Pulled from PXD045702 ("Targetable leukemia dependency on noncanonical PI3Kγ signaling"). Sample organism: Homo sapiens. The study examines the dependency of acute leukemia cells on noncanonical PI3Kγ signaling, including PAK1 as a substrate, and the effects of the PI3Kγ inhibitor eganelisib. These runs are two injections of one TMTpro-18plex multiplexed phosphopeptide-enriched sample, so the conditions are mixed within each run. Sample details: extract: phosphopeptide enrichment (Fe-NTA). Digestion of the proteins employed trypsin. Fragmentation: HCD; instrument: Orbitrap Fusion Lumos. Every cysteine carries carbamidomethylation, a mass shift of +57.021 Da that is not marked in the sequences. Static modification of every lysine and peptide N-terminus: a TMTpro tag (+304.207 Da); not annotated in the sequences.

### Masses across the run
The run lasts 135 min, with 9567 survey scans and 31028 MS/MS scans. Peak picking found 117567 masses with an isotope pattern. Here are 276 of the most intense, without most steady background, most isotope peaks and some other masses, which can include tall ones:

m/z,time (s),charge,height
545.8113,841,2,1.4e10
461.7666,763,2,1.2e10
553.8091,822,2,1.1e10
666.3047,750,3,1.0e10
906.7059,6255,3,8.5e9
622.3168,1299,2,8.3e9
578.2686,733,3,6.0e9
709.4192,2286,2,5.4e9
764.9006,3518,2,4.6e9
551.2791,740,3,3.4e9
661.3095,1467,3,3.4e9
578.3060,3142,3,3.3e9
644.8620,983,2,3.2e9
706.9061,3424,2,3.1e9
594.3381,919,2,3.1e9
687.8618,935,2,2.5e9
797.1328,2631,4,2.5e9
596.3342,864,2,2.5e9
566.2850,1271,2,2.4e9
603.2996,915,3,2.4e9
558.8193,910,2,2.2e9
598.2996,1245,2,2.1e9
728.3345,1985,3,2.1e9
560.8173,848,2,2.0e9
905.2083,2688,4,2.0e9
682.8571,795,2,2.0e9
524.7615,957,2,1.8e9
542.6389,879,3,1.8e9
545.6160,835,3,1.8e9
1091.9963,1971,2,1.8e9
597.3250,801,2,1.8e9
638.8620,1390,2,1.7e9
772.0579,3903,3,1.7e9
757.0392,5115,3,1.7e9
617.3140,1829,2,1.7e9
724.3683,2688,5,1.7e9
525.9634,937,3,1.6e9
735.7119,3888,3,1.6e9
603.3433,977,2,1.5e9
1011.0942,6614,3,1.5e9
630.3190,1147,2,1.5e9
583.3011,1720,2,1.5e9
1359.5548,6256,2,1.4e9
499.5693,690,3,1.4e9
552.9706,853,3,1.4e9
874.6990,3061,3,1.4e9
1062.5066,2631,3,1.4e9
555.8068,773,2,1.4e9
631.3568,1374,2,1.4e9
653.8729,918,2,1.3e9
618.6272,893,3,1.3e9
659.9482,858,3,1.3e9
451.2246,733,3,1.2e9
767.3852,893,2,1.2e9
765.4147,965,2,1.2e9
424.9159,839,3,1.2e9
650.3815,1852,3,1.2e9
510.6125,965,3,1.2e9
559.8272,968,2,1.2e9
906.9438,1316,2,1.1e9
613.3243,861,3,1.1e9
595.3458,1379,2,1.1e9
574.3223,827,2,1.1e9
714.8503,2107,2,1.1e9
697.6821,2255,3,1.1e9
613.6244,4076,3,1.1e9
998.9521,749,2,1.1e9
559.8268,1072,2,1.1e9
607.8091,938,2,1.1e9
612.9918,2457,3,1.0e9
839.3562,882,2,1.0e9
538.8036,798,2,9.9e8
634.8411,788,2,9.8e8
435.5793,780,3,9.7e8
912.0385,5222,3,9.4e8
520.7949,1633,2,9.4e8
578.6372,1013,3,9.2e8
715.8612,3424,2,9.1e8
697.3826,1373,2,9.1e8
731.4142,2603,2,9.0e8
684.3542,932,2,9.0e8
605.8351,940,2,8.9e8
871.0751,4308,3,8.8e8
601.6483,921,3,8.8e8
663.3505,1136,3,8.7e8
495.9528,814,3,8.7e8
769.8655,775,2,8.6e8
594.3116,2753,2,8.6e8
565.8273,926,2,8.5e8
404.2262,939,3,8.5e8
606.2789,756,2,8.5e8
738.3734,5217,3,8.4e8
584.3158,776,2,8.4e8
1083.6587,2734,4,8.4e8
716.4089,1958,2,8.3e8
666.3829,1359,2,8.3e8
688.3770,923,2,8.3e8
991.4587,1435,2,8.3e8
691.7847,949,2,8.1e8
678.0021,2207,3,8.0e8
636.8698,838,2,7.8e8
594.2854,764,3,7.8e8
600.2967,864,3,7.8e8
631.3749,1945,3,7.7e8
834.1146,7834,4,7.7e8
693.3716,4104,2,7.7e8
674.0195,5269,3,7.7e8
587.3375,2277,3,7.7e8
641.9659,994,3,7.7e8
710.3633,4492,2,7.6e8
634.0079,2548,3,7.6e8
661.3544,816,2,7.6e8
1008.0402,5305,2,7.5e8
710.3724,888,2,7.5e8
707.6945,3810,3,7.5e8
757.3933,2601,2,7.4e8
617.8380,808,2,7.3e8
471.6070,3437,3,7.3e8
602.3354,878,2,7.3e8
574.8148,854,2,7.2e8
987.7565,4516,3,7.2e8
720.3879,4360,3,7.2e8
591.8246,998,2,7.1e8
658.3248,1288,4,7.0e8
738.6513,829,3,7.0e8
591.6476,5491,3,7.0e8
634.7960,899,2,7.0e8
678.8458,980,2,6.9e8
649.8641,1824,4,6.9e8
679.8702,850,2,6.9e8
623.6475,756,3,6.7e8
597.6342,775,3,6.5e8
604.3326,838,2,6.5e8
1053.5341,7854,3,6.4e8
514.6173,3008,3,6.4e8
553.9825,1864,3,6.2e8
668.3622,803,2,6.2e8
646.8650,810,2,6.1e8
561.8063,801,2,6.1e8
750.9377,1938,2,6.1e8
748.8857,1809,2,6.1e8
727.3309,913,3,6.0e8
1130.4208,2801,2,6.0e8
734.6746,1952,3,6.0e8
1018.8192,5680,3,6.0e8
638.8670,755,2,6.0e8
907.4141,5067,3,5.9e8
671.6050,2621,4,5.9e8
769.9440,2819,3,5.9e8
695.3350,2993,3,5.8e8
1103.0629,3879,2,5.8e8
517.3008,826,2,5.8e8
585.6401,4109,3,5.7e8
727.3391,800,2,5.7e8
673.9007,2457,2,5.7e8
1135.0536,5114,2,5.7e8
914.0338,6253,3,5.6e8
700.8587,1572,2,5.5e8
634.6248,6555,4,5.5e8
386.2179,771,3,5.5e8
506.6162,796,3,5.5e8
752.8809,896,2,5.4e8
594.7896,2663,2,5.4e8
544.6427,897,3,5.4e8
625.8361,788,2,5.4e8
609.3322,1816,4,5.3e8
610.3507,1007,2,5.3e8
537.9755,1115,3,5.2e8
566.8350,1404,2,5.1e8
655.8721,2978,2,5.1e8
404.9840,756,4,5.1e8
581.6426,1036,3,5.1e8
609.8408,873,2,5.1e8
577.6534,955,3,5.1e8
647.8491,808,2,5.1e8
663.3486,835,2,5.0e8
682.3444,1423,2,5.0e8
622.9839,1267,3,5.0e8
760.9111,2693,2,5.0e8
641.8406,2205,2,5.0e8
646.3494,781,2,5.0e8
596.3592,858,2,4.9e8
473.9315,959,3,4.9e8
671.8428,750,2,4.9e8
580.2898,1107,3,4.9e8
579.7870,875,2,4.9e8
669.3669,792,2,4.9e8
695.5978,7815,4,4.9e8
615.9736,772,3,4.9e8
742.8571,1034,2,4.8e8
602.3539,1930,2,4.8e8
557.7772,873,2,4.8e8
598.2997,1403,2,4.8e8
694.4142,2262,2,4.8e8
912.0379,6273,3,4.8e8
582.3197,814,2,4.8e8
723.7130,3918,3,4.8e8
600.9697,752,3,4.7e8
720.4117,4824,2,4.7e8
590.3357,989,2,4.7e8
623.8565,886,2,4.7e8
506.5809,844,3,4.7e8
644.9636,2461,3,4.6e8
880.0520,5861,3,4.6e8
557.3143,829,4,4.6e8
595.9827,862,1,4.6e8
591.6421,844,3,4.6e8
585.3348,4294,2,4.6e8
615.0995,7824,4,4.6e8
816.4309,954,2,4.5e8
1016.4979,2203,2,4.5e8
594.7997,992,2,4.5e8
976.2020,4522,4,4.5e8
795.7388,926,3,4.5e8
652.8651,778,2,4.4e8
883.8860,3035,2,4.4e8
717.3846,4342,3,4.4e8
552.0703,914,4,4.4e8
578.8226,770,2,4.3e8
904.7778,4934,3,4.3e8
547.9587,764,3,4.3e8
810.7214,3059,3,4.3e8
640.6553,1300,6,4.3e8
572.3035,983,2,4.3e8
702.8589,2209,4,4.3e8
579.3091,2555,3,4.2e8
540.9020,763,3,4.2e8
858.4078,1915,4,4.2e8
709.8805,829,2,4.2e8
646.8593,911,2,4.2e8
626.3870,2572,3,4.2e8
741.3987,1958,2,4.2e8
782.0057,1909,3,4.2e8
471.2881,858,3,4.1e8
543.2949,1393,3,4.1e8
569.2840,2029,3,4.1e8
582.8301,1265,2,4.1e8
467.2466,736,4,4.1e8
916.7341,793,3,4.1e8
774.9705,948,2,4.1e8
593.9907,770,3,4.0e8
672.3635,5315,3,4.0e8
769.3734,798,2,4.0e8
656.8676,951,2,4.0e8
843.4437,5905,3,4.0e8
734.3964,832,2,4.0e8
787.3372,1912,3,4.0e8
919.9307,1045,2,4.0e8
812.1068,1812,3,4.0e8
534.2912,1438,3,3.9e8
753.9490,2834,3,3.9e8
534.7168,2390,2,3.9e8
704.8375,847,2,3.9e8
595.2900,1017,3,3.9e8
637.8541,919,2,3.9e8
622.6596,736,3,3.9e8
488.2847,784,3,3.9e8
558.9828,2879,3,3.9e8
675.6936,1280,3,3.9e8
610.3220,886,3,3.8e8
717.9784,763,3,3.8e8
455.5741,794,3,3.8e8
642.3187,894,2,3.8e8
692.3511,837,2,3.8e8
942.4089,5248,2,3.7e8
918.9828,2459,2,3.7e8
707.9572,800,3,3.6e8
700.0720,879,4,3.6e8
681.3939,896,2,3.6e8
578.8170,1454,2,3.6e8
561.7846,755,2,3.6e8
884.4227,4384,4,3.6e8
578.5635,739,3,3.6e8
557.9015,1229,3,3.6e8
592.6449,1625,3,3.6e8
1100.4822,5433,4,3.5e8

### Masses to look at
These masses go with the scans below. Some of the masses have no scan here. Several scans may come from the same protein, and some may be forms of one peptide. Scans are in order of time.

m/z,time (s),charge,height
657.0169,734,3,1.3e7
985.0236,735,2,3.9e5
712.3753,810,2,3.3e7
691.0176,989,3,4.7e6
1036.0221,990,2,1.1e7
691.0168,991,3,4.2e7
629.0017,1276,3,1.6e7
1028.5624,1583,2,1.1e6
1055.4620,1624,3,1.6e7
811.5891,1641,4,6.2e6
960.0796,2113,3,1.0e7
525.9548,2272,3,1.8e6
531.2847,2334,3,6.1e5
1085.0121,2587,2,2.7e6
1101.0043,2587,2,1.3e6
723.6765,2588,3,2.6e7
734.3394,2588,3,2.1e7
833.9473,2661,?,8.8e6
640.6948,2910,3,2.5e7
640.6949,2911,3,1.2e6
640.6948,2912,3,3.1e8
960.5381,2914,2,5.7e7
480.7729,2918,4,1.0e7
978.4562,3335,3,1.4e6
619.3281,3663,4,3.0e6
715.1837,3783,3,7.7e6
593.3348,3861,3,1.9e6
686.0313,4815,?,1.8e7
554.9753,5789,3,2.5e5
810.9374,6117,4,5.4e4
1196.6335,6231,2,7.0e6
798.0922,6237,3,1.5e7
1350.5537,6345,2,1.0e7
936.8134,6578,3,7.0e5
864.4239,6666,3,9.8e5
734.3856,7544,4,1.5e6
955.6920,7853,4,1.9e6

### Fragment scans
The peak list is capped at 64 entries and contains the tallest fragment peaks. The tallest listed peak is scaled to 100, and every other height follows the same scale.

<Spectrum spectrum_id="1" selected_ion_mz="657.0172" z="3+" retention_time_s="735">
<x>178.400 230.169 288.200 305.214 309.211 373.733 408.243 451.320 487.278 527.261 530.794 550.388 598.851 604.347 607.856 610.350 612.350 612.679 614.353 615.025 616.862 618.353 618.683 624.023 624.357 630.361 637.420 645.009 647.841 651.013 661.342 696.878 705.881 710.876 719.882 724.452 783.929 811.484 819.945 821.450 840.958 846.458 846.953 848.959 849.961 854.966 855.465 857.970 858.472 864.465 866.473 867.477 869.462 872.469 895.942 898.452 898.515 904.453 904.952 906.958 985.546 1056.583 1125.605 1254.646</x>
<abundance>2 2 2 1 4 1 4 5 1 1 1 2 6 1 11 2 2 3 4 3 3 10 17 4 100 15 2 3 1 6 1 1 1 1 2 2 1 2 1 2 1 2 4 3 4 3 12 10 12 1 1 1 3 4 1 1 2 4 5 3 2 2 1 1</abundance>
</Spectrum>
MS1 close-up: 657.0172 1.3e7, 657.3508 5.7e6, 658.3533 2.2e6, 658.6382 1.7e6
Putative IDs:
* RRES[+79.9663]ASSSSSVK (0.99)
Fragment ions: precursor-H3PO4+++ at 624.357; precursor-H2O+++ at 651.013; y(1) at 451.320; b(4)-H3PO4++ at 408.243; b(2)++ at 309.211; y(3) at 637.420; y(4) at 724.452; y(8) at 1056.583; y(6) at 898.515; y(5) at 811.484; y(2) at 550.388; y(7) at 985.546; b(11)-H3PO4++ at 710.876; b(10)-H3PO4++ at 661.342; y(10)-H3PO4 at 1254.646; b(6)-H2O++ at 527.261; b(3)++ at 373.733; whole tag at 305.214; b(7)-H3PO4++ at 530.794; b(6)-H3PO4++ at 487.278; y(9)-H3PO4 at 1125.605; y(11)-H3PO4++ at 705.881

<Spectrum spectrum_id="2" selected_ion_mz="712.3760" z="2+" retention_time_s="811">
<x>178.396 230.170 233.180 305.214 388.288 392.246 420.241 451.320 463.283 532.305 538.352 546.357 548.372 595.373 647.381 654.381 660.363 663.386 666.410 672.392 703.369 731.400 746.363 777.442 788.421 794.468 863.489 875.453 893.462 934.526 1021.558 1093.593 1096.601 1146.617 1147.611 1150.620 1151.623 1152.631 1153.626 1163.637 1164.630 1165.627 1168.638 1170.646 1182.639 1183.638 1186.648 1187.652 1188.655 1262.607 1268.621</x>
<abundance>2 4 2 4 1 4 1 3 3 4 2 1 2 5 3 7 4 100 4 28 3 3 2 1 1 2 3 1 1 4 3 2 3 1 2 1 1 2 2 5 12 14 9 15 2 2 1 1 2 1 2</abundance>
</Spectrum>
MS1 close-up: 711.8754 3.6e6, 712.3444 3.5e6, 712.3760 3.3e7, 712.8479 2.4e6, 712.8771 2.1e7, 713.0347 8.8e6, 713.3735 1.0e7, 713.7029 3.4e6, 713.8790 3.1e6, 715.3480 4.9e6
Putative IDs:
* SAS[+79.9663]QAGSK (0.99)
Fragment ions: precursor-H3PO4++ at 663.386; y(3) at 595.373; b(3)-H3PO4 at 532.305; b(1) at 392.246; y(4) at 666.410; y(7)-H3PO4 at 934.526; b(4)-H3PO4 at 660.363; whole tag at 305.214; y(1) at 451.320; y(6)-H3PO4 at 863.489; b(2) at 463.283; b(5)-H3PO4 at 731.400; precursor-H2O++ at 703.369; y(5) at 794.468; y(2) at 538.352; b(6)-H3PO4 at 788.421; b(7)-H3PO4 at 875.453; y(5)-NH3 at 777.442

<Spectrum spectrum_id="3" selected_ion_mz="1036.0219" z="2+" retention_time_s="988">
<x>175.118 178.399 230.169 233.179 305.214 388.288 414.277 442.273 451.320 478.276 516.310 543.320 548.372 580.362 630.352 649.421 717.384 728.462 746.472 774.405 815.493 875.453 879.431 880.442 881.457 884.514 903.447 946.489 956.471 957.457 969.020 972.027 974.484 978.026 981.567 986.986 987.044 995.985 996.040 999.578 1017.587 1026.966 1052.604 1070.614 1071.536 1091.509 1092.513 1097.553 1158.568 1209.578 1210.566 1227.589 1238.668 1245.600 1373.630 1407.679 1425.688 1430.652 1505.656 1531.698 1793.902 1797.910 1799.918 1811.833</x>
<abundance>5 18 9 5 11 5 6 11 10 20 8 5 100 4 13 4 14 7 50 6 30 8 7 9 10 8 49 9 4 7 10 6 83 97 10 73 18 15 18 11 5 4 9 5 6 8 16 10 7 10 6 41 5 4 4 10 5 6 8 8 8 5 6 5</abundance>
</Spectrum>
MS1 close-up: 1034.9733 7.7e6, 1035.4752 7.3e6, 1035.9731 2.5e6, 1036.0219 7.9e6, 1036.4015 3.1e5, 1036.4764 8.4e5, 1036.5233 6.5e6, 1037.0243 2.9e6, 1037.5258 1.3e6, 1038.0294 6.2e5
Putative IDs:
* PNNSGEAPSS[+79.9663]PTPK (0.99)
Fragment ions: y(2) at 548.372; b(7) at 974.484; y(4) at 746.472; b(6) at 903.447; b(10)-H3PO4 at 1227.589; y(5)-H3PO4 at 815.493; b(4) at 717.384; b(3) at 630.352; whole tag at 305.214; y(7)-H3PO4 at 999.578; y(7) at 1097.553; y(1) at 451.320; a(7) at 946.489; b(2) at 516.310; b(12)-H2O at 1505.656; a(6) at 875.453; b(9) at 1158.568; b(7)-NH3 at 957.457; y(4)-H2O at 728.462; b(8) at 1071.536; b(5) at 774.405; b(12)-H3PO4 at 1425.688; y(8)-H3PO4 at 1070.614; b(7)-H2O at 956.471; y(3) at 649.421

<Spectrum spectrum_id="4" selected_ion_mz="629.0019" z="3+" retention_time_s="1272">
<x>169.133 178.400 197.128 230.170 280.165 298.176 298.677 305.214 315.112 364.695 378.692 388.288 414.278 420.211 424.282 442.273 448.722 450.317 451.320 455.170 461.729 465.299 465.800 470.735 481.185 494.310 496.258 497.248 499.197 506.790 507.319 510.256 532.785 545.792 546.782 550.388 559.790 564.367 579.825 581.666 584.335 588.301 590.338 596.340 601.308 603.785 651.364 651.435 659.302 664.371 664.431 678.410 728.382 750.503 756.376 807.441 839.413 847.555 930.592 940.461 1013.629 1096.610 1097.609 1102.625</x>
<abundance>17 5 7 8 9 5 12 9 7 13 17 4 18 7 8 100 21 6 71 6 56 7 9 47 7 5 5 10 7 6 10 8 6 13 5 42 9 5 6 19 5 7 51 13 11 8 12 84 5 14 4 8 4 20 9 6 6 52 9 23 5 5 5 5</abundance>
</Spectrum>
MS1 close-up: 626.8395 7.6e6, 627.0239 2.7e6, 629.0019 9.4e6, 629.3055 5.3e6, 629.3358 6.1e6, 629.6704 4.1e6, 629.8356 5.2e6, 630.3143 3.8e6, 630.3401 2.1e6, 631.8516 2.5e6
Putative IDs:
* HPGCTT[+79.9663]PVTVK (0.70)
* HPGCT[+79.9663]TPVTVK (0.25)
Same sequence; the site is what is uncertain.
Fragment ions, taking the likeliest candidate: b(1) at 442.273; y(3) at 651.435; y(1) at 451.320; y(5) at 847.555; b(6)-H3PO4++ at 470.735; y(2) at 550.388; b(6)-H3PO4 at 940.461; y(4) at 750.503; a(1) at 414.278; b(4)++ at 378.692; internal PV-CO at 169.133; b(3)++ at 298.677; y(6)-H3PO4 at 930.592; b(4) at 756.376; y(6)-H3PO4++ at 465.800; whole tag at 305.214; internal PVT-H2O at 280.165; y(5)++ at 424.282; b(5)-H2O++ at 420.211; internal PV at 197.128; internal PGC at 315.112; b(5)-H2O at 839.413; internal PVT at 298.176; b(9)-H2O++ at 659.302; a(4) at 728.382

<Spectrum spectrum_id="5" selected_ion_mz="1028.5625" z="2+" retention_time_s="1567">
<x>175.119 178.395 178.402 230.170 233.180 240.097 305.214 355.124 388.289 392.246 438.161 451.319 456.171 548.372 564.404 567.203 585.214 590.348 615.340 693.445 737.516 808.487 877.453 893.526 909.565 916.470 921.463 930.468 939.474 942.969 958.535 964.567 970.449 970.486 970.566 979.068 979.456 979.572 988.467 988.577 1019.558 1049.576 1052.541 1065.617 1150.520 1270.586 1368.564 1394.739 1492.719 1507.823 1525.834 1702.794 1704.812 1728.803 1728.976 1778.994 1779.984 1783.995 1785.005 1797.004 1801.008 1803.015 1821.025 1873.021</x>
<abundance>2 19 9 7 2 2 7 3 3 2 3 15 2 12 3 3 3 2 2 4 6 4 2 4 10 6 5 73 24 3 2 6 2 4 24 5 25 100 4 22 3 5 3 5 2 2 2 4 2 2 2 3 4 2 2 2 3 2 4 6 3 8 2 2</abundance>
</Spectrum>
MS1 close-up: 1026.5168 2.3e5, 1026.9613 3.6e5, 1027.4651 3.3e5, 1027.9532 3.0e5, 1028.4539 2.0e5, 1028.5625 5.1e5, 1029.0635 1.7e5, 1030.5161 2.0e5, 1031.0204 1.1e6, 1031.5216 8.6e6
Putative IDs:
* KGDSS[+79.9663]AEELK (0.60)
* KGDS[+79.9663]SAEELK (0.35)
Same sequence; the site is what is uncertain.
Fragment ions, taking the likeliest candidate: precursor-H3PO4++ at 979.572; y(1) at 451.319; b(3) at 909.565; whole tag at 305.214; b(1) at 737.516; y(7)-H3PO4 at 1049.576; b(5)-H3PO4 at 1065.617; y(5) at 893.526; b(8)-H3PO4 at 1394.739; y(3) at 693.445; y(2) at 564.404; precursor-H2O++ at 1019.558; b(8) at 1492.719; b(9)-H3PO4 at 1507.823

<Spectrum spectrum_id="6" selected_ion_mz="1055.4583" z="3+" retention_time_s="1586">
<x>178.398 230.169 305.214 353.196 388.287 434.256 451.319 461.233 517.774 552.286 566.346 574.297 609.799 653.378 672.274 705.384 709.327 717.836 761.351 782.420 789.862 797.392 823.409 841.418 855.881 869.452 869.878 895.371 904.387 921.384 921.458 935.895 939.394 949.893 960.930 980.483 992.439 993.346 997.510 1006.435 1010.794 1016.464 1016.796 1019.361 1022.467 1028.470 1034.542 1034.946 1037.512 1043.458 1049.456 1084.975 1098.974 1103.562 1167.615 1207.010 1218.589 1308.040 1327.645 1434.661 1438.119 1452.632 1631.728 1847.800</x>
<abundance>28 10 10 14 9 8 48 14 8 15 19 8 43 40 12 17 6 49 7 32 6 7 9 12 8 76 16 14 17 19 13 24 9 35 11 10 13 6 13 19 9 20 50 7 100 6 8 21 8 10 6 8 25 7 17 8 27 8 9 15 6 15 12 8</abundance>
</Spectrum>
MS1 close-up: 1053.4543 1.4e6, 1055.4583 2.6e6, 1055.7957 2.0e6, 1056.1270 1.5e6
Putative IDs:
* ERDSELS[+79.9663]DTDSGCCLGQSESDK at M+1 (0.99)
Fragment ions: precursor-H3PO4+++ at 1022.467; y(5) at 869.452; b(10)-H3PO4++ at 717.836; y(1) at 451.319; b(8)-H3PO4++ at 609.799; y(3) at 653.378; b(14)-H3PO4++ at 949.893; y(4) at 782.420; b(8)-H3PO4 at 1218.589; b(17)-H3PO4++ at 1098.974; b(16)-H3PO4++ at 1034.946; y(2) at 566.346; b(15)-H3PO4++ at 1006.435; b(3) at 705.384; y(8) at 1167.615; b(13)-H3PO4++ at 869.878; b(7)-H3PO4++ at 552.286; b(10)-H3PO4 at 1434.661; b(3)++ at 353.196; b(5)++ at 461.233; b(5) at 921.458; y(6) at 997.510; y(12) at 1631.728; whole tag at 305.214; y(6)-NH3 at 980.483; y(9) at 1327.645; b(21)-H3PO4++ at 1308.040; y(14) at 1847.800; b(19)-H3PO4++ at 1207.010; b(1) at 434.256; b(6) at 1034.542; y(7)-NH3 at 1037.512; b(6)++ at 517.774; b(11)-H3PO4++ at 761.351; b(7)-H3PO4 at 1103.562; precursor-NH3+++ at 1049.456; b(12)-H3PO4++ at 789.862

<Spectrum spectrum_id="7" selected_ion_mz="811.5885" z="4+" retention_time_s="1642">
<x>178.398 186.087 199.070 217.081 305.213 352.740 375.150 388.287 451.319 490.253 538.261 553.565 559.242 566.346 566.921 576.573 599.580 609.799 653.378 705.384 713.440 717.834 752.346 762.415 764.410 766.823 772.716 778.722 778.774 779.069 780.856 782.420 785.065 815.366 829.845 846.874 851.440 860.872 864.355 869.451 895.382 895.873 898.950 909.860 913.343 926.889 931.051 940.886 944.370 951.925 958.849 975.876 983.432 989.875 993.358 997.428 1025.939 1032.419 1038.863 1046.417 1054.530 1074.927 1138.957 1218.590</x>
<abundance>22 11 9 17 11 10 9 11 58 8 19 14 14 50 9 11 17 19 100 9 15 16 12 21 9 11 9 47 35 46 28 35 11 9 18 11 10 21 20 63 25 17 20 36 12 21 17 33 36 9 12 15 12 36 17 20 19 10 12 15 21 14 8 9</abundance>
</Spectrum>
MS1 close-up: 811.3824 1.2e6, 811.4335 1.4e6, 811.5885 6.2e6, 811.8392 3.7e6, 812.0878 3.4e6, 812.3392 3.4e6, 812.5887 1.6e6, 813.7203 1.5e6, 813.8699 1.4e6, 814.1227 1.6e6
Putative IDs:
* ERDSELS[+79.9663]DTDS[+79.9663]GCCLGQSESDK (0.50)
* ERDS[+79.9663]ELSDTDS[+79.9663]GCCLGQSESDK (0.45)
Same sequence; the site is what is uncertain.
Fragment ions, taking the likeliest candidate: y(3) at 653.378; y(5) at 869.451; y(1) at 451.319; y(2) at 566.346; b(14)-H3PO4++ at 989.875; b(13)-H3PO4++ at 909.860; y(4) at 782.420; y(7) at 1054.530; b(8)-H3PO4++ at 609.799; b(12)-H3PO4++ at 829.845; internal SE at 217.081; b(10)-H3PO4++ at 717.834; b(15)-H3PO4++ at 1046.417; b(16)-H3PO4++ at 1074.927; b(14)++ at 1038.863; b(13)++ at 958.849; b(10)++ at 766.823; whole tag at 305.213; internal GQ at 186.087; y(5)-H2O at 851.440; internal SE-H2O at 199.070; y(4)-H2O at 764.410; b(3) at 705.384; b(8)-H3PO4 at 1218.590; y(6)-H2O++ at 490.253; b(17)-H3PO4++ at 1138.957

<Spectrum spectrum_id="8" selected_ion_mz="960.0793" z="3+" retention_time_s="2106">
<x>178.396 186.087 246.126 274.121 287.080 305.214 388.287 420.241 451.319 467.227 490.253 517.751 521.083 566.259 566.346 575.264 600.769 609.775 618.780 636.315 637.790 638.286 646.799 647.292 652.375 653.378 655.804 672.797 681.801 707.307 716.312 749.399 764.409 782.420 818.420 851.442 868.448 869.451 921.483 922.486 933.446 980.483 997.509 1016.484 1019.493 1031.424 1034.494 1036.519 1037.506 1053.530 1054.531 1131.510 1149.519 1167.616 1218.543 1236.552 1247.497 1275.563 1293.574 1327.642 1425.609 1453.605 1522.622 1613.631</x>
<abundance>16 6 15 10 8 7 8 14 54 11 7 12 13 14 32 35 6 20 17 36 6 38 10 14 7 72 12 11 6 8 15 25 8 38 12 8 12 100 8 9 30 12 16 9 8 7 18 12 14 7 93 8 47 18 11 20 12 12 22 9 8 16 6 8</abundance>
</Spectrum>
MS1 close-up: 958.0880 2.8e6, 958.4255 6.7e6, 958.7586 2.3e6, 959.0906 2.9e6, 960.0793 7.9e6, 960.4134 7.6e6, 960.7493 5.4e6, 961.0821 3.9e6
Putative IDs:
* DSELS[+79.9663]DTDSGCCLGQSESDK (0.99)
Fragment ions: y(5) at 869.451; y(7) at 1054.531; y(3) at 653.378; y(1) at 451.319; b(8)-H3PO4 at 1149.519; y(4) at 782.420; b(3) at 636.315; y(2) at 566.346; b(6)-H3PO4 at 933.446; b(4) at 749.399; b(10)-H3PO4 at 1293.574; b(9)-H3PO4 at 1236.552; y(8) at 1167.616; b(7)-H3PO4 at 1034.494; b(11)-H3PO4 at 1453.605; y(6) at 997.509; internal CL-CO at 246.126; b(1) at 420.241; y(7)-NH3 at 1037.506; b(8) at 1247.497; b(5)-H3PO4 at 818.420; y(7)-H2O at 1036.519; y(6)-NH3 at 980.483; internal CL at 274.121; y(9) at 1327.642; b(12)-H3PO4 at 1613.631; y(5)-H2O at 851.442; y(4)-H2O at 764.409; whole tag at 305.214; y(6)-H2O++ at 490.253; b(6) at 1031.424; internal GQ at 186.087

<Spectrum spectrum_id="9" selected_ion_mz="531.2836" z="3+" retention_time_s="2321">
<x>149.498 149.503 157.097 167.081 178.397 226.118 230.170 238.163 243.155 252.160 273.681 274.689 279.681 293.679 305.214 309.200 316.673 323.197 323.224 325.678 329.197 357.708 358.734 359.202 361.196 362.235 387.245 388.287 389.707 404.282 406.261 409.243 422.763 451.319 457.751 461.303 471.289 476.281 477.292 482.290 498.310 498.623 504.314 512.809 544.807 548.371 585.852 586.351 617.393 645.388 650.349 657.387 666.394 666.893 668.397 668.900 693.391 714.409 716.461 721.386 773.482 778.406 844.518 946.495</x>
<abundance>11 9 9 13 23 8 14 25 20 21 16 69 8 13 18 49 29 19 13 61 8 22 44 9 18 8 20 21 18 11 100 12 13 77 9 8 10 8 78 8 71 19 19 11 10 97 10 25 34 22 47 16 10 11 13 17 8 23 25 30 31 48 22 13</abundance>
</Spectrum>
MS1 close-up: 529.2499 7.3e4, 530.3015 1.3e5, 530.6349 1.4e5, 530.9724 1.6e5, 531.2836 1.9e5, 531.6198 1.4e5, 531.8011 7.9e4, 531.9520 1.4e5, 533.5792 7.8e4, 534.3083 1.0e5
Putative IDs:
* TPM[+15.9949]AGVS[+79.9663]PK (0.99)
Fragment ions: b(1) at 406.261; y(2) at 548.371; y(1) at 451.319; y(2)++ at 274.689; y(3)-H3PO4++ at 309.200; b(5) at 778.406; b(3) at 650.349; y(4)-H3PO4++ at 358.734; y(3)-H3PO4 at 617.393; y(5)-H3PO4 at 773.482; b(4) at 721.386; b(3)-CH4SO at 586.351; y(4)-H3PO4 at 716.461; b(5)-CH4SO at 714.409; y(6)-H3PO4 at 844.518; y(5)-H3PO4++ at 387.245; precursor-H3PO4+++ at 498.623; whole tag at 305.214; b(4)-CH4SO at 657.387; y(6)-H3PO4++ at 422.763; b(7)-H3PO4 at 946.495; y(8)-H3PO4++ at 544.807; internal GV at 157.097; a(4) at 693.391

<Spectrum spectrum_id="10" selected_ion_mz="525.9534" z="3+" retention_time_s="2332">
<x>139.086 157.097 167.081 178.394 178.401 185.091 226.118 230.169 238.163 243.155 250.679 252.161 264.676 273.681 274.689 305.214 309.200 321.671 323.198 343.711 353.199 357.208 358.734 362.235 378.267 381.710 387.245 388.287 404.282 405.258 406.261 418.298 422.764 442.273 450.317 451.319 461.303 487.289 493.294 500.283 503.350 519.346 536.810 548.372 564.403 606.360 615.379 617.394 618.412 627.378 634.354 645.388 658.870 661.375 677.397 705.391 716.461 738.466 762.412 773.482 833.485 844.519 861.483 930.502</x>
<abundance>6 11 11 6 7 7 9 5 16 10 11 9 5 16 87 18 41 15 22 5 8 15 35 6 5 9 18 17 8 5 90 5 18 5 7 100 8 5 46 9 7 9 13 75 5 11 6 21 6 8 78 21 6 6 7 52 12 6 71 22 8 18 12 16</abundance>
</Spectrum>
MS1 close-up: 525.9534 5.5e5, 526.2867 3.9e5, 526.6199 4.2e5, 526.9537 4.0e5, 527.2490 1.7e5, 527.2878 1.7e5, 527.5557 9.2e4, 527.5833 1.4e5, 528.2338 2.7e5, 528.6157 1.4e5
Relative to scan 9, the neutral mass is about 15.99 Da lighter. The peaks in common include scan 9's b(1), y(1), y(2) and y(2)++. Shifted by that mass: that scan's b(3) to 634.354, b(4) to 705.391, b(5) to 762.412.
Putative IDs:
* TPMAGVS[+79.9663]PK (0.99)
Fragment ions: y(1) at 451.319; b(1) at 406.261; y(2)++ at 274.689; b(3) at 634.354; y(2) at 548.372; b(5) at 762.412; b(4) at 705.391; precursor-H3PO4+++ at 493.294; y(3)-H3PO4++ at 309.200; y(4)-H3PO4++ at 358.734; y(5)-H3PO4 at 773.482; y(3)-H3PO4 at 617.394; y(6)-H3PO4++ at 422.764; y(6)-H3PO4 at 844.519; whole tag at 305.214; y(5)-H3PO4++ at 387.245; b(7)-H3PO4 at 930.502; y(8)-H3PO4++ at 536.810; b(6) at 861.483; y(4)-H3PO4 at 716.461; a(3) at 606.360; internal GV at 157.097; a(6) at 833.485; a(4) at 677.397; a(1) at 378.267

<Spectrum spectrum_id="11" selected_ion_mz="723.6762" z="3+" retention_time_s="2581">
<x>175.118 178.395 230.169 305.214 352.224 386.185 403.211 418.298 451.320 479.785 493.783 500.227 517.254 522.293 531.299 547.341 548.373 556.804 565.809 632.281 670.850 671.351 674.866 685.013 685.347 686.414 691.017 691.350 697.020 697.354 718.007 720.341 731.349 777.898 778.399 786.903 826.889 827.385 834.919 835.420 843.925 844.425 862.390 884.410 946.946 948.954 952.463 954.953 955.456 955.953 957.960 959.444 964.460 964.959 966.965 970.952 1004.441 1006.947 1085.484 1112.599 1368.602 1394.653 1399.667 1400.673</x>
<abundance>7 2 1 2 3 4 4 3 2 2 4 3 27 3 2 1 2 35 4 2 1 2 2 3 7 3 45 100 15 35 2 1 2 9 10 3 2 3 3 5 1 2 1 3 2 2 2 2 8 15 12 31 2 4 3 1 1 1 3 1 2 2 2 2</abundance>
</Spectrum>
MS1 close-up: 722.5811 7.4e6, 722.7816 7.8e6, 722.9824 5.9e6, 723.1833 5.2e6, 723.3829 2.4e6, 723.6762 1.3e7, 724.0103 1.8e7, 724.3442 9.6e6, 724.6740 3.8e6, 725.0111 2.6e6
Putative IDs:
* IERPGEGS[+79.9663]PMVDNPMR (0.99)
Fragment ions: precursor-H3PO4+++ M+1 at 691.350; precursor-H3PO4+++ at 691.017; b(8)-H3PO4++ at 556.804; y(8) at 959.444; y(4) at 517.254; b(12)-H3PO4++ M+1 at 778.399; b(12)-H3PO4++ at 777.898; y(1) at 175.118; b(13)-H3PO4++ M+1 at 835.420; y(3) at 403.211; b(6)++ at 493.783; y(3)-NH3 at 386.185; b(13)-H3PO4++ at 834.919; b(3)++ at 352.224; b(3)-NH3 at 686.414; y(10)-H3PO4 at 1085.484; b(7)++ at 522.293; b(1) at 418.298; y(4)-NH3 at 500.227; b(12)++ M+1 at 827.385; y(13)-H3PO4 at 1368.602; y(6) at 731.349; y(5) at 632.281; b(12)++ at 826.889; whole tag at 305.214; b(10)-H3PO4++ M+1 at 671.351; b(8)-H3PO4 at 1112.599; b(2) at 547.341; b(10)-H3PO4++ at 670.850; y(7) at 862.390

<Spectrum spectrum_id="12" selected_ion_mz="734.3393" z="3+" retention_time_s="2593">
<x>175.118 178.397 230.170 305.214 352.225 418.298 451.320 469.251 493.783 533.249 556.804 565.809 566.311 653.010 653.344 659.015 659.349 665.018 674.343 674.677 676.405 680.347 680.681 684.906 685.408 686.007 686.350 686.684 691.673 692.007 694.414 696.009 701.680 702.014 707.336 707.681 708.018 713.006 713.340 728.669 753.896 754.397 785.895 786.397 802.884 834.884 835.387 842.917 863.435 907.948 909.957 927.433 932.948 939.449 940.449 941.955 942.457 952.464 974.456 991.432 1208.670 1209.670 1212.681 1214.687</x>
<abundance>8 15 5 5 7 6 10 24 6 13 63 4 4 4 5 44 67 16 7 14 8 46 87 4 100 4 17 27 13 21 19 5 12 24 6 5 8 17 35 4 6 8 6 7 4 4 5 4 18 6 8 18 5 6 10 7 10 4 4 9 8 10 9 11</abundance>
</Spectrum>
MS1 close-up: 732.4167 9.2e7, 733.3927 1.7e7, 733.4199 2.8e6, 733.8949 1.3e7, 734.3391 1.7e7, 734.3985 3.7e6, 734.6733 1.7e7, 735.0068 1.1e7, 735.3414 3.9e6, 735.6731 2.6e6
Compared with scan 11, the neutral mass is about 31.99 Da heavier. Shared peaks include scan 11's b(1), b(3)++, b(6)++ and y(1). Moved by the same mass: scan 11's y(8) to 991.432.
Putative IDs:
* IERPGEGS[+79.9663]PM[+15.9949]VDNPM[+15.9949]R (0.99)
Fragment ions: b(8)-H3PO4++ at 556.804; precursor-CH4SO+++ M+1 at 713.340; y(4)-CH4SO at 469.251; precursor-H3PO4+++ M+1 at 702.014; y(8)-CH4SO at 927.433; precursor-CH4SO+++ at 713.006; y(4) at 533.249; precursor-H3PO4+++ at 701.680; y(8) at 991.432; y(1) at 175.118; b(12)-H3PO4++ M+1 at 786.397; b(3)++ at 352.225; b(1) at 418.298; b(6)++ at 493.783; b(12)-H3PO4++ at 785.895; b(12)++ M+1 at 835.387; whole tag at 305.214; b(13)-H3PO4++ at 842.917; b(12)++ at 834.884; precursor-NH3+++ at 728.669

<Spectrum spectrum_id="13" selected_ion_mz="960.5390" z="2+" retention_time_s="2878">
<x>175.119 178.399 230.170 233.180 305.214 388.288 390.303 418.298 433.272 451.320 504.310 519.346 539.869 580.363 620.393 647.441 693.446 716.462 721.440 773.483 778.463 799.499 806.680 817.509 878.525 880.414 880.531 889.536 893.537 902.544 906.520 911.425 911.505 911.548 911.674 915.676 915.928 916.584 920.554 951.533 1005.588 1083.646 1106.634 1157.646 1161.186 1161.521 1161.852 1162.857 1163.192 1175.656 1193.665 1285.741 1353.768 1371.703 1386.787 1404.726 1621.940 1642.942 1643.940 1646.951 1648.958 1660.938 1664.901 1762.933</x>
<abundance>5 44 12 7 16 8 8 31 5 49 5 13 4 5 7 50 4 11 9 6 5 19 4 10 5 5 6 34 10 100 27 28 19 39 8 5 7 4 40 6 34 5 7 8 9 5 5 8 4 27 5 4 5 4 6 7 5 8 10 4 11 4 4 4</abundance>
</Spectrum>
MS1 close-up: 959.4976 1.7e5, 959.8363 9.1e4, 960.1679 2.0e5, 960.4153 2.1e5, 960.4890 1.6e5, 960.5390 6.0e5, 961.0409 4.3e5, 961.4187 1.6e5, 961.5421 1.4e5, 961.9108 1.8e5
Putative IDs:
* LTTTGQVTS[+79.9663]PVK (0.99)
Fragment ions: y(3) at 647.441; y(1) at 451.320; precursor-H3PO4++ at 911.548; b(7) at 1005.588; b(1) at 418.298; b(9)-H3PO4 at 1175.656; b(6) at 906.520; whole tag at 305.214; b(2) at 519.346; y(4)-H3PO4 at 716.462; y(5)-H3PO4 at 817.509; b(4) at 721.440; a(1) at 390.303; b(3) at 620.393; b(8) at 1106.634; precursor-H2O++ at 951.533; b(5) at 778.463; a(6) at 878.525; a(4) at 693.446; y(6)-H3PO4 at 916.584

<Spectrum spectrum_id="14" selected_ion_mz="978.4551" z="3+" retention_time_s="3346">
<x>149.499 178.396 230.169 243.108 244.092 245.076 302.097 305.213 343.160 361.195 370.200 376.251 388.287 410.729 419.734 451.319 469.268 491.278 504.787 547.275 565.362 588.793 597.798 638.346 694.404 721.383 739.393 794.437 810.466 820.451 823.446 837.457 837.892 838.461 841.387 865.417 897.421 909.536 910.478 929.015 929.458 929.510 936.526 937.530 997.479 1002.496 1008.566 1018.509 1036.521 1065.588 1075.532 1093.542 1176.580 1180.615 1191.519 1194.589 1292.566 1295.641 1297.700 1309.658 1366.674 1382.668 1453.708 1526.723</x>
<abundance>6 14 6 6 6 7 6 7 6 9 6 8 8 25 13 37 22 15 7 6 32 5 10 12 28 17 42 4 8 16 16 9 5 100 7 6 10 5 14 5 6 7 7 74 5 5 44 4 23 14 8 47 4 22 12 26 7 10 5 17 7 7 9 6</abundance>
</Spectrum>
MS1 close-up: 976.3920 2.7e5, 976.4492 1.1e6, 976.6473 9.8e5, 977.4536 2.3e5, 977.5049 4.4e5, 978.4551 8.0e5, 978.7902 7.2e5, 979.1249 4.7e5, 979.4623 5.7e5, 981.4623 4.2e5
Putative IDs:
* ADFTVVAGDEGSSTTGGS[+79.9663]SEENK (0.95)
Fragment ions: b(5) at 838.461; b(6) at 937.530; y(8)-H3PO4 at 1093.542; b(7) at 1008.566; b(4) at 739.393; y(1) at 451.319; y(2) at 565.362; y(3) at 694.404; y(9)-H3PO4 at 1194.589; y(7)-H3PO4 at 1036.521; b(9) at 1180.615; b(10) at 1309.658; b(4)-H2O at 721.383; b(5)-H2O at 820.451; y(4) at 823.446; b(2) at 491.278; b(8) at 1065.588; y(5) at 910.478; y(8) at 1191.519; b(3) at 638.346; y(10)-H3PO4 at 1295.641; y(9)-H3PO4++ at 597.798; b(12) at 1453.708; a(5) at 810.466; b(1) at 376.251; b(11) at 1366.674; whole tag at 305.213; y(11)-H3PO4 at 1382.668; y(9) at 1292.566; internal DE at 245.076; internal EN at 244.092; internal GDE at 302.097; y(8)-H3PO4++ at 547.275; internal VAGD at 343.160; y(13)-H3PO4 at 1526.723; a(6) at 909.536

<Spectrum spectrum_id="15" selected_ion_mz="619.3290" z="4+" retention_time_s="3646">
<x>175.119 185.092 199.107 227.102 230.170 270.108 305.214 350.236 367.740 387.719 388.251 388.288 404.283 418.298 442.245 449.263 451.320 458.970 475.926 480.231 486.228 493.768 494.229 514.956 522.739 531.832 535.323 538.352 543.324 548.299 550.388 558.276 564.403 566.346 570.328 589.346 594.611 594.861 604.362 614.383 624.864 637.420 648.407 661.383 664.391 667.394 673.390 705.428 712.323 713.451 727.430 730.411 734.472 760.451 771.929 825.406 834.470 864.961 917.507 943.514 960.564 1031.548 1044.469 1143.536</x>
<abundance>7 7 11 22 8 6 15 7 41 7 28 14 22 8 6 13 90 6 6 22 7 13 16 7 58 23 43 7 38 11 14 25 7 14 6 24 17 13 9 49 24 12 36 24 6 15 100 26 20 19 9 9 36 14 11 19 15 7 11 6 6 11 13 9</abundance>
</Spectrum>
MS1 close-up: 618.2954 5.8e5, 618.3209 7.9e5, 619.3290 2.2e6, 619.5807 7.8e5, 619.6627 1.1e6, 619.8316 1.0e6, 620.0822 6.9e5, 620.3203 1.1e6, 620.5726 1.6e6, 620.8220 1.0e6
Putative IDs:
* VMLGET[+79.9663]NPADSKPGTIR (0.99)
Fragment ions: y(10)++ at 673.390; b(2) at 535.323; y(5) at 543.324; b(3) at 648.407; b(4) at 705.428; y(8)++ at 589.346; y(9)++ at 624.864; y(7)++ at 531.832; b(1) at 404.283; b(5) at 834.470; whole tag at 305.214; y(10)+++ at 449.263; b(6)-H3PO4 at 917.507; y(12)-H3PO4++ at 771.929; b(7)-H3PO4 at 1031.548; y(11)++ at 730.411; y(14)-H3PO4++ at 864.961; y(1) at 175.119; y(10)-H2O++ at 664.391

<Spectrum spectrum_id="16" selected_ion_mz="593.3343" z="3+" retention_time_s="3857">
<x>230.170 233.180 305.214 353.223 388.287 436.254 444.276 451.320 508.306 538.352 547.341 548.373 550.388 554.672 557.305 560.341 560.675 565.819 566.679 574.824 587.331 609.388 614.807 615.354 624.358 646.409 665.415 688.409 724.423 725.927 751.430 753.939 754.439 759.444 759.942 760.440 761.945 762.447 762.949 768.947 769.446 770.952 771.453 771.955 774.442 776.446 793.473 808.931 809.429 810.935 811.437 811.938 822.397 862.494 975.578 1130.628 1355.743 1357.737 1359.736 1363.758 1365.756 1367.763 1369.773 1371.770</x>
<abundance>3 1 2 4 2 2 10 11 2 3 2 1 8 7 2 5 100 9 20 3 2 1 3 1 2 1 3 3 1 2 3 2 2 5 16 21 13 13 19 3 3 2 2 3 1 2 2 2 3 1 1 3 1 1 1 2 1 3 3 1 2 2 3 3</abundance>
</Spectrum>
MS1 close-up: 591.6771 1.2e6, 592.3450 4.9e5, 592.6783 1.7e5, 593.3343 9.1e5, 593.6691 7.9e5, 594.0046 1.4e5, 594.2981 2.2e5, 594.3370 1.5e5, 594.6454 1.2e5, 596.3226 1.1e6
Putative IDs:
* MLRLS[+79.9663]QDVK (0.99)
Fragment ions: precursor-H3PO4+++ at 560.675; y(1) at 451.320; b(5)-H3PO4++ at 444.276; b(7)-H3PO4++ at 565.819; y(2) at 550.388; b(3)++ at 353.223; b(3)-NH3 at 688.409; b(7)++ at 614.807; y(3) at 665.415; y(4) at 793.473; y(4)-NH3 at 776.446; b(6)-H3PO4++ at 508.306; whole tag at 305.214; precursor-H2O+++ at 587.331; b(7)-H3PO4 at 1130.628; b(1) at 436.254; b(8)-H3PO4++ at 615.354; y(5)-H3PO4 at 862.494; y(6)-H3PO4 at 975.578

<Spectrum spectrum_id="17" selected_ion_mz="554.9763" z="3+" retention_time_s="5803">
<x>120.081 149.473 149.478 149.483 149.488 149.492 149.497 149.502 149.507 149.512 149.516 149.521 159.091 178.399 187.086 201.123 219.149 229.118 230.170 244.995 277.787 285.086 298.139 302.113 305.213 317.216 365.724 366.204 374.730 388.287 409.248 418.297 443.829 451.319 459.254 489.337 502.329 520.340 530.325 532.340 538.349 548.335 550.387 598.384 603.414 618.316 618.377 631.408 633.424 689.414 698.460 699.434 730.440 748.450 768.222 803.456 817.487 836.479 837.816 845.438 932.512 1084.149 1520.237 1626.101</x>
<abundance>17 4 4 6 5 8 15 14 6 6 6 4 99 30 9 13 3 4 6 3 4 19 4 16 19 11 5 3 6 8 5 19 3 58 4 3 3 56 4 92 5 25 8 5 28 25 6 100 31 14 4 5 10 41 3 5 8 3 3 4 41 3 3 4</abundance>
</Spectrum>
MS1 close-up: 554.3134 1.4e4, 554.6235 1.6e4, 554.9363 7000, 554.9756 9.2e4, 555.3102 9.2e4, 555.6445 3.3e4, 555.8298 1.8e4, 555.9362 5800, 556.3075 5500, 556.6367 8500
Putative IDs:
* LNVWDLS[+79.9663]K (0.99)
Fragment ions: b(3) at 631.408; Imm-W at 159.091; b(2) at 532.340; y(1) at 451.319; y(2)-H3PO4 at 520.340; b(5) at 932.512; y(4)-H3PO4 at 748.450; y(3)-H3PO4 at 633.424; a(3) at 603.414; y(2) at 618.316; b(1) at 418.297; whole tag at 305.213; internal WD at 302.113; internal DL-CO at 201.123; y(3)-H3PO4++ at 317.216; b(4) at 817.487; y(4)-H3PO4++ at 374.730; internal DL at 229.118; y(3)++ at 366.204

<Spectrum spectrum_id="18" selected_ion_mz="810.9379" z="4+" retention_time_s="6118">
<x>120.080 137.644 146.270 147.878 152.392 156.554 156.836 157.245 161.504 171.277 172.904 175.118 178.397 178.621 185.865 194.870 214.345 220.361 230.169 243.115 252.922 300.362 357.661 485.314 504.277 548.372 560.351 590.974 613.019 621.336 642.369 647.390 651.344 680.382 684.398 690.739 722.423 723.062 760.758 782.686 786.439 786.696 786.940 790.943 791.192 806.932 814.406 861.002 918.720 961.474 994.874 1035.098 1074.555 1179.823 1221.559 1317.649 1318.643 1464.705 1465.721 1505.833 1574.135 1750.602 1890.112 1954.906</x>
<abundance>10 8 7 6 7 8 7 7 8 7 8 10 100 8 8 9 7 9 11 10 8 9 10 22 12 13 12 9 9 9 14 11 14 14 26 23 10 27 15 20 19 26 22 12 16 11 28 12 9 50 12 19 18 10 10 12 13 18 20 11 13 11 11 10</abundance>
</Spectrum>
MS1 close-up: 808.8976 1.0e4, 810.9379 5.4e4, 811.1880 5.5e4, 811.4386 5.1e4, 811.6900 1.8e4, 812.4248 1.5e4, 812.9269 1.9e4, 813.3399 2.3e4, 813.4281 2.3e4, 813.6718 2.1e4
Putative IDs:
* KKTS[+79.9663]NPQFNEIFYFEVTR (0.65)
* KKT[+79.9663]SNPQFNEIFYFEVTR (0.20)
Same sequence; the site is what is uncertain.
Fragment ions, taking the likeliest candidate: y(7) at 961.474; y(6) at 814.406; b(10)+++ at 723.062; precursor-H3PO4++++ M+1 at 786.696; precursor-H3PO4++++ M+2 at 786.940; precursor-H3PO4++++ at 786.439; b(10)-H3PO4++ at 1035.098; y(11) at 1464.705; y(8) at 1074.555; b(11)+++ at 760.758; y(5) at 651.344; y(10) M+1 at 1318.643; y(10) at 1317.649; y(4) at 504.277; Imm-F at 120.080; y(1) at 175.118

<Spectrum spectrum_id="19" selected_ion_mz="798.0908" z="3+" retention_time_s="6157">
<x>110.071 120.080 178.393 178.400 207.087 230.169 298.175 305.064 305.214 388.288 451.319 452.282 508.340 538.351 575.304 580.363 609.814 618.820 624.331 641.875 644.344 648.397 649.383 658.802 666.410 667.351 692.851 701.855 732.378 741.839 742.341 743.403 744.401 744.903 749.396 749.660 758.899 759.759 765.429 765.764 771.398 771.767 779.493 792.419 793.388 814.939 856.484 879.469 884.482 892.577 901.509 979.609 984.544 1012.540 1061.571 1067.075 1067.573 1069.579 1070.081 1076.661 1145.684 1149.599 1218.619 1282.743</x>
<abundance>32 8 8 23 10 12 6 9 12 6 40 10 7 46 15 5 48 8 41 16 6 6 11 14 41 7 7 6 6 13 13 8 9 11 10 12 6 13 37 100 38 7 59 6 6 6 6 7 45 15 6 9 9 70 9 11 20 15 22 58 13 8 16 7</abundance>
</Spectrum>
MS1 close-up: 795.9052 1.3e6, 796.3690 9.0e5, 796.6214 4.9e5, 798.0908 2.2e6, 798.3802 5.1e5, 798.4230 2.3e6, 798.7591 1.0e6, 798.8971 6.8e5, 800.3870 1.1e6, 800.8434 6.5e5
Putative IDs:
* FGDFLQHS[+79.9663]PSILQSK (0.99)
Fragment ions: precursor-H3PO4+++ M+1 at 765.764; b(6) at 1012.540; y(4) at 779.493; y(7) at 1076.661; b(8)-H3PO4++ at 609.814; y(2) at 538.351; b(5) at 884.482; y(3) at 666.410; b(3) at 624.331; y(1) at 451.319; b(4) at 771.398; precursor-H3PO4+++ at 765.429; Imm-H at 110.071; y(9)-H3PO4++ at 641.875; b(8)-H3PO4 at 1218.619; b(7)++ at 575.304; y(5) at 892.577; b(8)++ at 658.802; b(10)-H2O++ M+1 at 742.341; b(10)-H2O++ at 741.839; y(8)-H3PO4 at 1145.684; whole tag at 305.214; y(3)-NH3 at 649.383; b(1) at 452.282; a(6) at 984.544; y(6) at 979.609; internal HS[+79.9663] at 305.064; Imm-F at 120.080; b(7) at 1149.599; a(4) at 743.403; y(9)-H3PO4 at 1282.743; a(5) at 856.484; internal PSI at 298.175; b(10)-H3PO4++ at 701.855; precursor-NH3+++ at 792.419; b(12)-H3PO4++ at 814.939; y(3)-H2O at 648.397

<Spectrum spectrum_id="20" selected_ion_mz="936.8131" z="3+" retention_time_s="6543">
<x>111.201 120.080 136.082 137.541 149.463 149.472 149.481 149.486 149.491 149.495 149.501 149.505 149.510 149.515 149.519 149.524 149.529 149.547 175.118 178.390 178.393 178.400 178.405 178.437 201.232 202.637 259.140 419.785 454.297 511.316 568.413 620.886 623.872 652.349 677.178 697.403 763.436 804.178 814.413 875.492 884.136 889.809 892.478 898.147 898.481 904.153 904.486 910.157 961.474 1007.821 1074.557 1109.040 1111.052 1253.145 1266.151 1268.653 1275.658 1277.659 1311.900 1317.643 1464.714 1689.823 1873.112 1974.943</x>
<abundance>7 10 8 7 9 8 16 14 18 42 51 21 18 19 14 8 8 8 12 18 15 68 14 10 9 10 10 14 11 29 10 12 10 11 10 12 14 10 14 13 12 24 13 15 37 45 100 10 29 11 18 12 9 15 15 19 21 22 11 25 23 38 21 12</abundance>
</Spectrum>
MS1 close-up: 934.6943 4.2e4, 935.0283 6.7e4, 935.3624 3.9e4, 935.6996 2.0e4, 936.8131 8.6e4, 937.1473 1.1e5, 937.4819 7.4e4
Putative IDs:
* KTS[+79.9663]NPQFNEIFYFEVTR (0.95)
Fragment ions: precursor-H3PO4+++ M+1 at 904.486; precursor-H3PO4+++ at 904.153; y(13) at 1689.823; b(4)-H3PO4++ at 511.316; y(7) at 961.474; y(10) at 1317.643; y(11) at 1464.714; y(8) at 1074.557; y(6) at 814.413; b(2)++ at 419.785; b(10)-H3PO4++ at 875.492; y(1) at 175.118; b(7)-H3PO4++ at 697.403; b(3)-H3PO4++ at 454.297; b(6)-H3PO4++ at 623.872; y(2)-NH3 at 259.140; Imm-F at 120.080

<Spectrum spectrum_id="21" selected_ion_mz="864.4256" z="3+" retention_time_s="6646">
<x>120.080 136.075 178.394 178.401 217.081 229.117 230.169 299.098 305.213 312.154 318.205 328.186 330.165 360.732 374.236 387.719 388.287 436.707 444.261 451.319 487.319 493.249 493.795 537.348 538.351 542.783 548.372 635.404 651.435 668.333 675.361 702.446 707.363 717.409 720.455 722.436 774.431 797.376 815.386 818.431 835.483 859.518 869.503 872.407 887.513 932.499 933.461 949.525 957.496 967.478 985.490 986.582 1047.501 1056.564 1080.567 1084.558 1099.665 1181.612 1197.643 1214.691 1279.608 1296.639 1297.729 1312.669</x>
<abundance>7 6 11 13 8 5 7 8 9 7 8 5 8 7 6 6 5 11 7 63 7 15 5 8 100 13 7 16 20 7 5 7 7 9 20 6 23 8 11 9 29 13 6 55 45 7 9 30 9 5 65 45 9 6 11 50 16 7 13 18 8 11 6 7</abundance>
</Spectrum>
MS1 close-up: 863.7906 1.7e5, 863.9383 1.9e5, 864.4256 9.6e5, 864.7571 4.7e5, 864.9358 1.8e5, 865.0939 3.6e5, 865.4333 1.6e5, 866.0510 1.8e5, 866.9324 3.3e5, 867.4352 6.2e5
Putative IDs:
* S[+79.9663]LTEGLVLDTMNDS[+79.9663]LSK (0.99)
Fragment ions: y(2) at 538.351; b(6) at 985.490; y(1) at 451.319; b(5) at 872.407; b(7) at 1084.558; b(7)-H3PO4 at 986.582; b(6)-H3PO4 at 887.513; y(6)-H3PO4 at 949.525; y(5)-H3PO4 at 835.483; b(5)-H3PO4 at 774.431; y(3) at 651.435; y(4)-H3PO4 at 720.455; b(9)-H3PO4 at 1214.691; b(8)-H3PO4 at 1099.665; b(8) at 1197.643; b(4) at 815.386; y(7)-H3PO4 at 1080.567; y(9)-H3PO4 at 1296.639; a(6) at 957.496; y(6) at 1047.501; b(4)-H3PO4 at 717.409; y(4) at 818.431; y(5) at 933.461; whole tag at 305.213; internal DT at 217.081; internal LDT at 330.165; b(4)-H2O at 797.376; y(4)-H3PO4++ at 360.732; b(9) at 1312.669; b(3)-H2O at 668.333; b(2)-H3PO4 at 487.319; y(8)-H3PO4 at 1181.612; internal LDT-H2O at 312.154; a(7) at 1056.564; internal VLD at 328.186; b(6)-H2O at 967.478; internal LD at 229.117

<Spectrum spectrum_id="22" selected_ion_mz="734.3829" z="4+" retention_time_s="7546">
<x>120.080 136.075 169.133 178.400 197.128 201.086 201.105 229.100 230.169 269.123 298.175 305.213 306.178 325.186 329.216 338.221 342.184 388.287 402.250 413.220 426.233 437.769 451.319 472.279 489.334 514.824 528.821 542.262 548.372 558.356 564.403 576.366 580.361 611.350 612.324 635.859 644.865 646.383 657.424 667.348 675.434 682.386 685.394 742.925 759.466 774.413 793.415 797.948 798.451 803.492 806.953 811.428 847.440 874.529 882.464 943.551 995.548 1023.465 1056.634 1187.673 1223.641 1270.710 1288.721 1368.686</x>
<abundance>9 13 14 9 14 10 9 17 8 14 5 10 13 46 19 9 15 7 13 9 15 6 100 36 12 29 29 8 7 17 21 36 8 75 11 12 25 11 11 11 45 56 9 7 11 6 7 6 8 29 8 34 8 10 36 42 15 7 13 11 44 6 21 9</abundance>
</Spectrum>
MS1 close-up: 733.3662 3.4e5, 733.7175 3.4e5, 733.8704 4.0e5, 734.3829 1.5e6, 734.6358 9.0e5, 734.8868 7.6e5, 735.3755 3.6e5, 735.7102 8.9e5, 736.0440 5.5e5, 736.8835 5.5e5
Putative IDs:
* ALSVQAS[+79.9663]LMTPVQPMLAEACK at M+1 (0.95)
Fragment ions: y(1) at 451.319; y(2) at 611.350; y(3) at 682.386; internal PVQ at 325.186; b(4) at 675.434; y(8) at 1223.641; b(7)-H3PO4 at 943.551; b(3) at 576.366; y(5) at 882.464; y(4) at 811.428; b(5) at 803.492; b(10)-H3PO4 at 1288.721; internal PM at 229.100; b(3)-H2O at 558.356; internal PML at 342.184; y(6) at 995.548; internal TPVQ at 426.233; internal PV-CO at 169.133; internal PV at 197.128; y(2)++ at 306.178; b(8)-H3PO4 at 1056.634; b(2) at 489.334; y(8)++ at 612.324; b(9)-H3PO4 at 1187.673; b(4)-H2O at 657.424; y(9)-H2O++ at 667.348; internal AE at 201.086; b(6) at 874.529; whole tag at 305.213; b(10)-H2O at 1368.686; internal PMLA at 413.220; internal PM-CO at 201.105; internal PMLAE at 542.262; a(3) at 548.372; y(4)-H2O at 793.415; y(11)++ at 774.413; internal TPV at 298.175

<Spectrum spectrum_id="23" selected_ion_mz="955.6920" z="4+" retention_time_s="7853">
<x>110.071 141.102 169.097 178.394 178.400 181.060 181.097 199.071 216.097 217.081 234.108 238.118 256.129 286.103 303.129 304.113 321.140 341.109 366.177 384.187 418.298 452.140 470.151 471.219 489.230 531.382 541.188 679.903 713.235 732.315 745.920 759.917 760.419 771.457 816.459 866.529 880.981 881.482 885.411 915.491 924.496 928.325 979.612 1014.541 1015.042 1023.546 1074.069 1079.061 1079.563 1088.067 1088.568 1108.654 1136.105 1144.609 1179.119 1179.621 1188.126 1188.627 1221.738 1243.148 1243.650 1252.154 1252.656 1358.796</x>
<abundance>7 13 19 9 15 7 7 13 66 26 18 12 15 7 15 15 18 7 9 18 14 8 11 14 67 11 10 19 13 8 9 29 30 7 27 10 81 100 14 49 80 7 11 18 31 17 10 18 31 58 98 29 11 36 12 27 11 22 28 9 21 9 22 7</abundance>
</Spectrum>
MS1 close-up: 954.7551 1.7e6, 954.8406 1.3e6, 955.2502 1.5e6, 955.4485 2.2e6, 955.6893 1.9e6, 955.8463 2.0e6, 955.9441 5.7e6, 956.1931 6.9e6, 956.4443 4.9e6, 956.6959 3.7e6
Putative IDs:
* LITSFLELHCLESPTELSQS[+79.9663]SDSEAGDPASQS (0.25)
* LITSFLELHCLESPTELSQSS[+79.9663]DSEAGDPASQS (0.25)
* LITSFLELHCLESPTELSQSSDS[+79.9663]EAGDPASQS (0.25)
* LITSFLELHCLES[+79.9663]PTELSQSSDSEAGDPASQS (0.10)
Same sequence; the site is what is uncertain.
Fragment ions, taking the likeliest candidate: b(12)++ M+1 at 881.482; b(16)++ M+1 at 1088.568; b(12)++ at 880.981; b(13)++ at 924.496; y(5) at 489.230; y(2)-H2O at 216.097; b(16)++ at 1088.067; b(13)-H2O++ at 915.491; b(17)++ at 1144.609; b(15)-H2O++ M+1 at 1015.042; b(16)-H2O++ M+1 at 1079.563; b(10)++ M+1 at 760.419; b(7) at 1108.654; b(10)++ at 759.917; b(8) at 1221.738; b(18)-H2O++ M+1 at 1179.621; b(11)++ at 816.459; y(2)-NH3 at 217.081; b(18)++ M+1 at 1188.627; b(19)++ M+1 at 1252.656; b(19)-NH3++ at 1243.650; internal PA at 169.097; b(9)++ at 679.903; y(2) at 234.108; b(16)-H2O++ at 1079.061; y(3) at 321.140; b(15)-H2O++ at 1014.541; internal PASQ at 384.187; b(15)++ at 1023.546; y(3)-NH3 at 304.113; internal PAS at 256.129; y(3)-H2O at 303.129; y(5)-H2O at 471.219; b(1) at 418.298; internal PA-CO at 141.102; internal PAS-H2O at 238.118; b(18)-H2O++ at 1179.119; b(18)++ at 1188.126; b(2) at 531.382; b(6) at 979.612; b(5) at 866.529; b(19)++ at 1252.154; b(19)-H2O++ at 1243.148; y(8) at 732.315; b(9) at 1358.796; Imm-H at 110.071

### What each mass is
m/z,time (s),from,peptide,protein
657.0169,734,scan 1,RRES[+79.9663]ASSSSSVK,DMAP1
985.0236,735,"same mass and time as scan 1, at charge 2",RRES[+79.9663]ASSSSSVK,DMAP1
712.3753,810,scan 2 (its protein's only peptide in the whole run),SAS[+79.9663]QAGSK,CENPV (rests on one peptide)
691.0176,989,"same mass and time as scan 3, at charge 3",PNNSGEAPSS[+79.9663]PTPK,LIG3
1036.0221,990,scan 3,PNNSGEAPSS[+79.9663]PTPK,LIG3
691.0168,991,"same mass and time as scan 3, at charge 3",PNNSGEAPSS[+79.9663]PTPK,LIG3
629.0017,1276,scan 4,HPGCTT[+79.9663]PVTVK (site uncertain),KIF20B
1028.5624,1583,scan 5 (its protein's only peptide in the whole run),KGDSS[+79.9663]AEELK (site uncertain),RPL13 (rests on one peptide)
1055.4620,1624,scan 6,ERDSELS[+79.9663]DTDSGCCLGQSESDK at M+1,UHRF1
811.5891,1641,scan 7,ERDSELS[+79.9663]DTDS[+79.9663]GCCLGQSESDK (site uncertain),UHRF1
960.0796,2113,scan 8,DSELS[+79.9663]DTDSGCCLGQSESDK,UHRF1
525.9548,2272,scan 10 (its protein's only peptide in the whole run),TPMAGVS[+79.9663]PK,ZNF814 (or a close relative) (rests on one peptide)
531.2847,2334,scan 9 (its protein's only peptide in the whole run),TPM[+15.9949]AGVS[+79.9663]PK,ZNF814 (or a close relative) (rests on one peptide)
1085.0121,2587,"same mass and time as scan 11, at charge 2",IERPGEGS[+79.9663]PMVDNPMR,UHRF1
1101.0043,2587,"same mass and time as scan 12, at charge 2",IERPGEGS[+79.9663]PM[+15.9949]VDNPM[+15.9949]R,UHRF1
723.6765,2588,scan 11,IERPGEGS[+79.9663]PMVDNPMR,UHRF1
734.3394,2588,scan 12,IERPGEGS[+79.9663]PM[+15.9949]VDNPM[+15.9949]R,UHRF1
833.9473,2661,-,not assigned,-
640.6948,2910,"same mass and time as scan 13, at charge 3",LTTTGQVTS[+79.9663]PVK,LIG3
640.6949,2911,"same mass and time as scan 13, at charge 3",LTTTGQVTS[+79.9663]PVK,LIG3
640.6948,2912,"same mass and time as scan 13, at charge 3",LTTTGQVTS[+79.9663]PVK,LIG3
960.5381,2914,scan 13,LTTTGQVTS[+79.9663]PVK,LIG3
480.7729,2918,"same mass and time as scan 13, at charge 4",LTTTGQVTS[+79.9663]PVK,LIG3
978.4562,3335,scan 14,ADFTVVAGDEGSSTTGGS[+79.9663]SEENK,LIG3
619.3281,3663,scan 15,VMLGET[+79.9663]NPADSKPGTIR,NME2P1 (or a close relative)
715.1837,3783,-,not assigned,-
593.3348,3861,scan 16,MLRLS[+79.9663]QDVK,KIF20B
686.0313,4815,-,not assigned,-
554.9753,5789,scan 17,LNVWDLS[+79.9663]K,RBBP4 (or a close relative)
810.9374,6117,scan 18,KKTS[+79.9663]NPQFNEIFYFEVTR (site uncertain),RASA2
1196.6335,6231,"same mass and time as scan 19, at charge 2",FGDFLQHS[+79.9663]PSILQSK,KIF20B
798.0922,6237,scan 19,FGDFLQHS[+79.9663]PSILQSK,KIF20B
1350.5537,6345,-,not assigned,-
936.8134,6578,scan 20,KTS[+79.9663]NPQFNEIFYFEVTR,RASA2
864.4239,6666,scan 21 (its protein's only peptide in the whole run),S[+79.9663]LTEGLVLDTMNDS[+79.9663]LSK,FOXM1 (rests on one peptide)
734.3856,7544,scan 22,ALSVQAS[+79.9663]LMTPVQPMLAEACK at M+1,LIG3
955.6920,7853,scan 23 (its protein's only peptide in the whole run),LITSFLELHCLESPTELSQS[+79.9663]SDSEAGDPASQS (site uncertain),CYBC1 (rests on one peptide)

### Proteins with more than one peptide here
- Scans 3, 13, 14 and 22: 4 peptides of DNA ligase 3 (LIG3, P49916). These scans cover residues 202-213, 233-246, 470-490 and 836-858 of its 1009 residues.
- Scans 4, 16 and 19: 3 peptides of Kinesin-like protein KIF20B (KIF20B, Q96Q89). These scans cover residues 299-307, 1639-1649 and 1733-1747 of its 1820 residues.
- Scans 6, 7, 8, 11 and 12: 3 peptides of E3 ubiquitin-protein ligase UHRF1 (UHRF1, Q96T88). These scans cover residues 85-106 and 280-295 of its 793 residues.
- Scans 18 and 20: 2 peptides of Ras GTPase-activating protein 2 (RASA2, Q15283). These scans cover residues 214-231 of its 850 residues.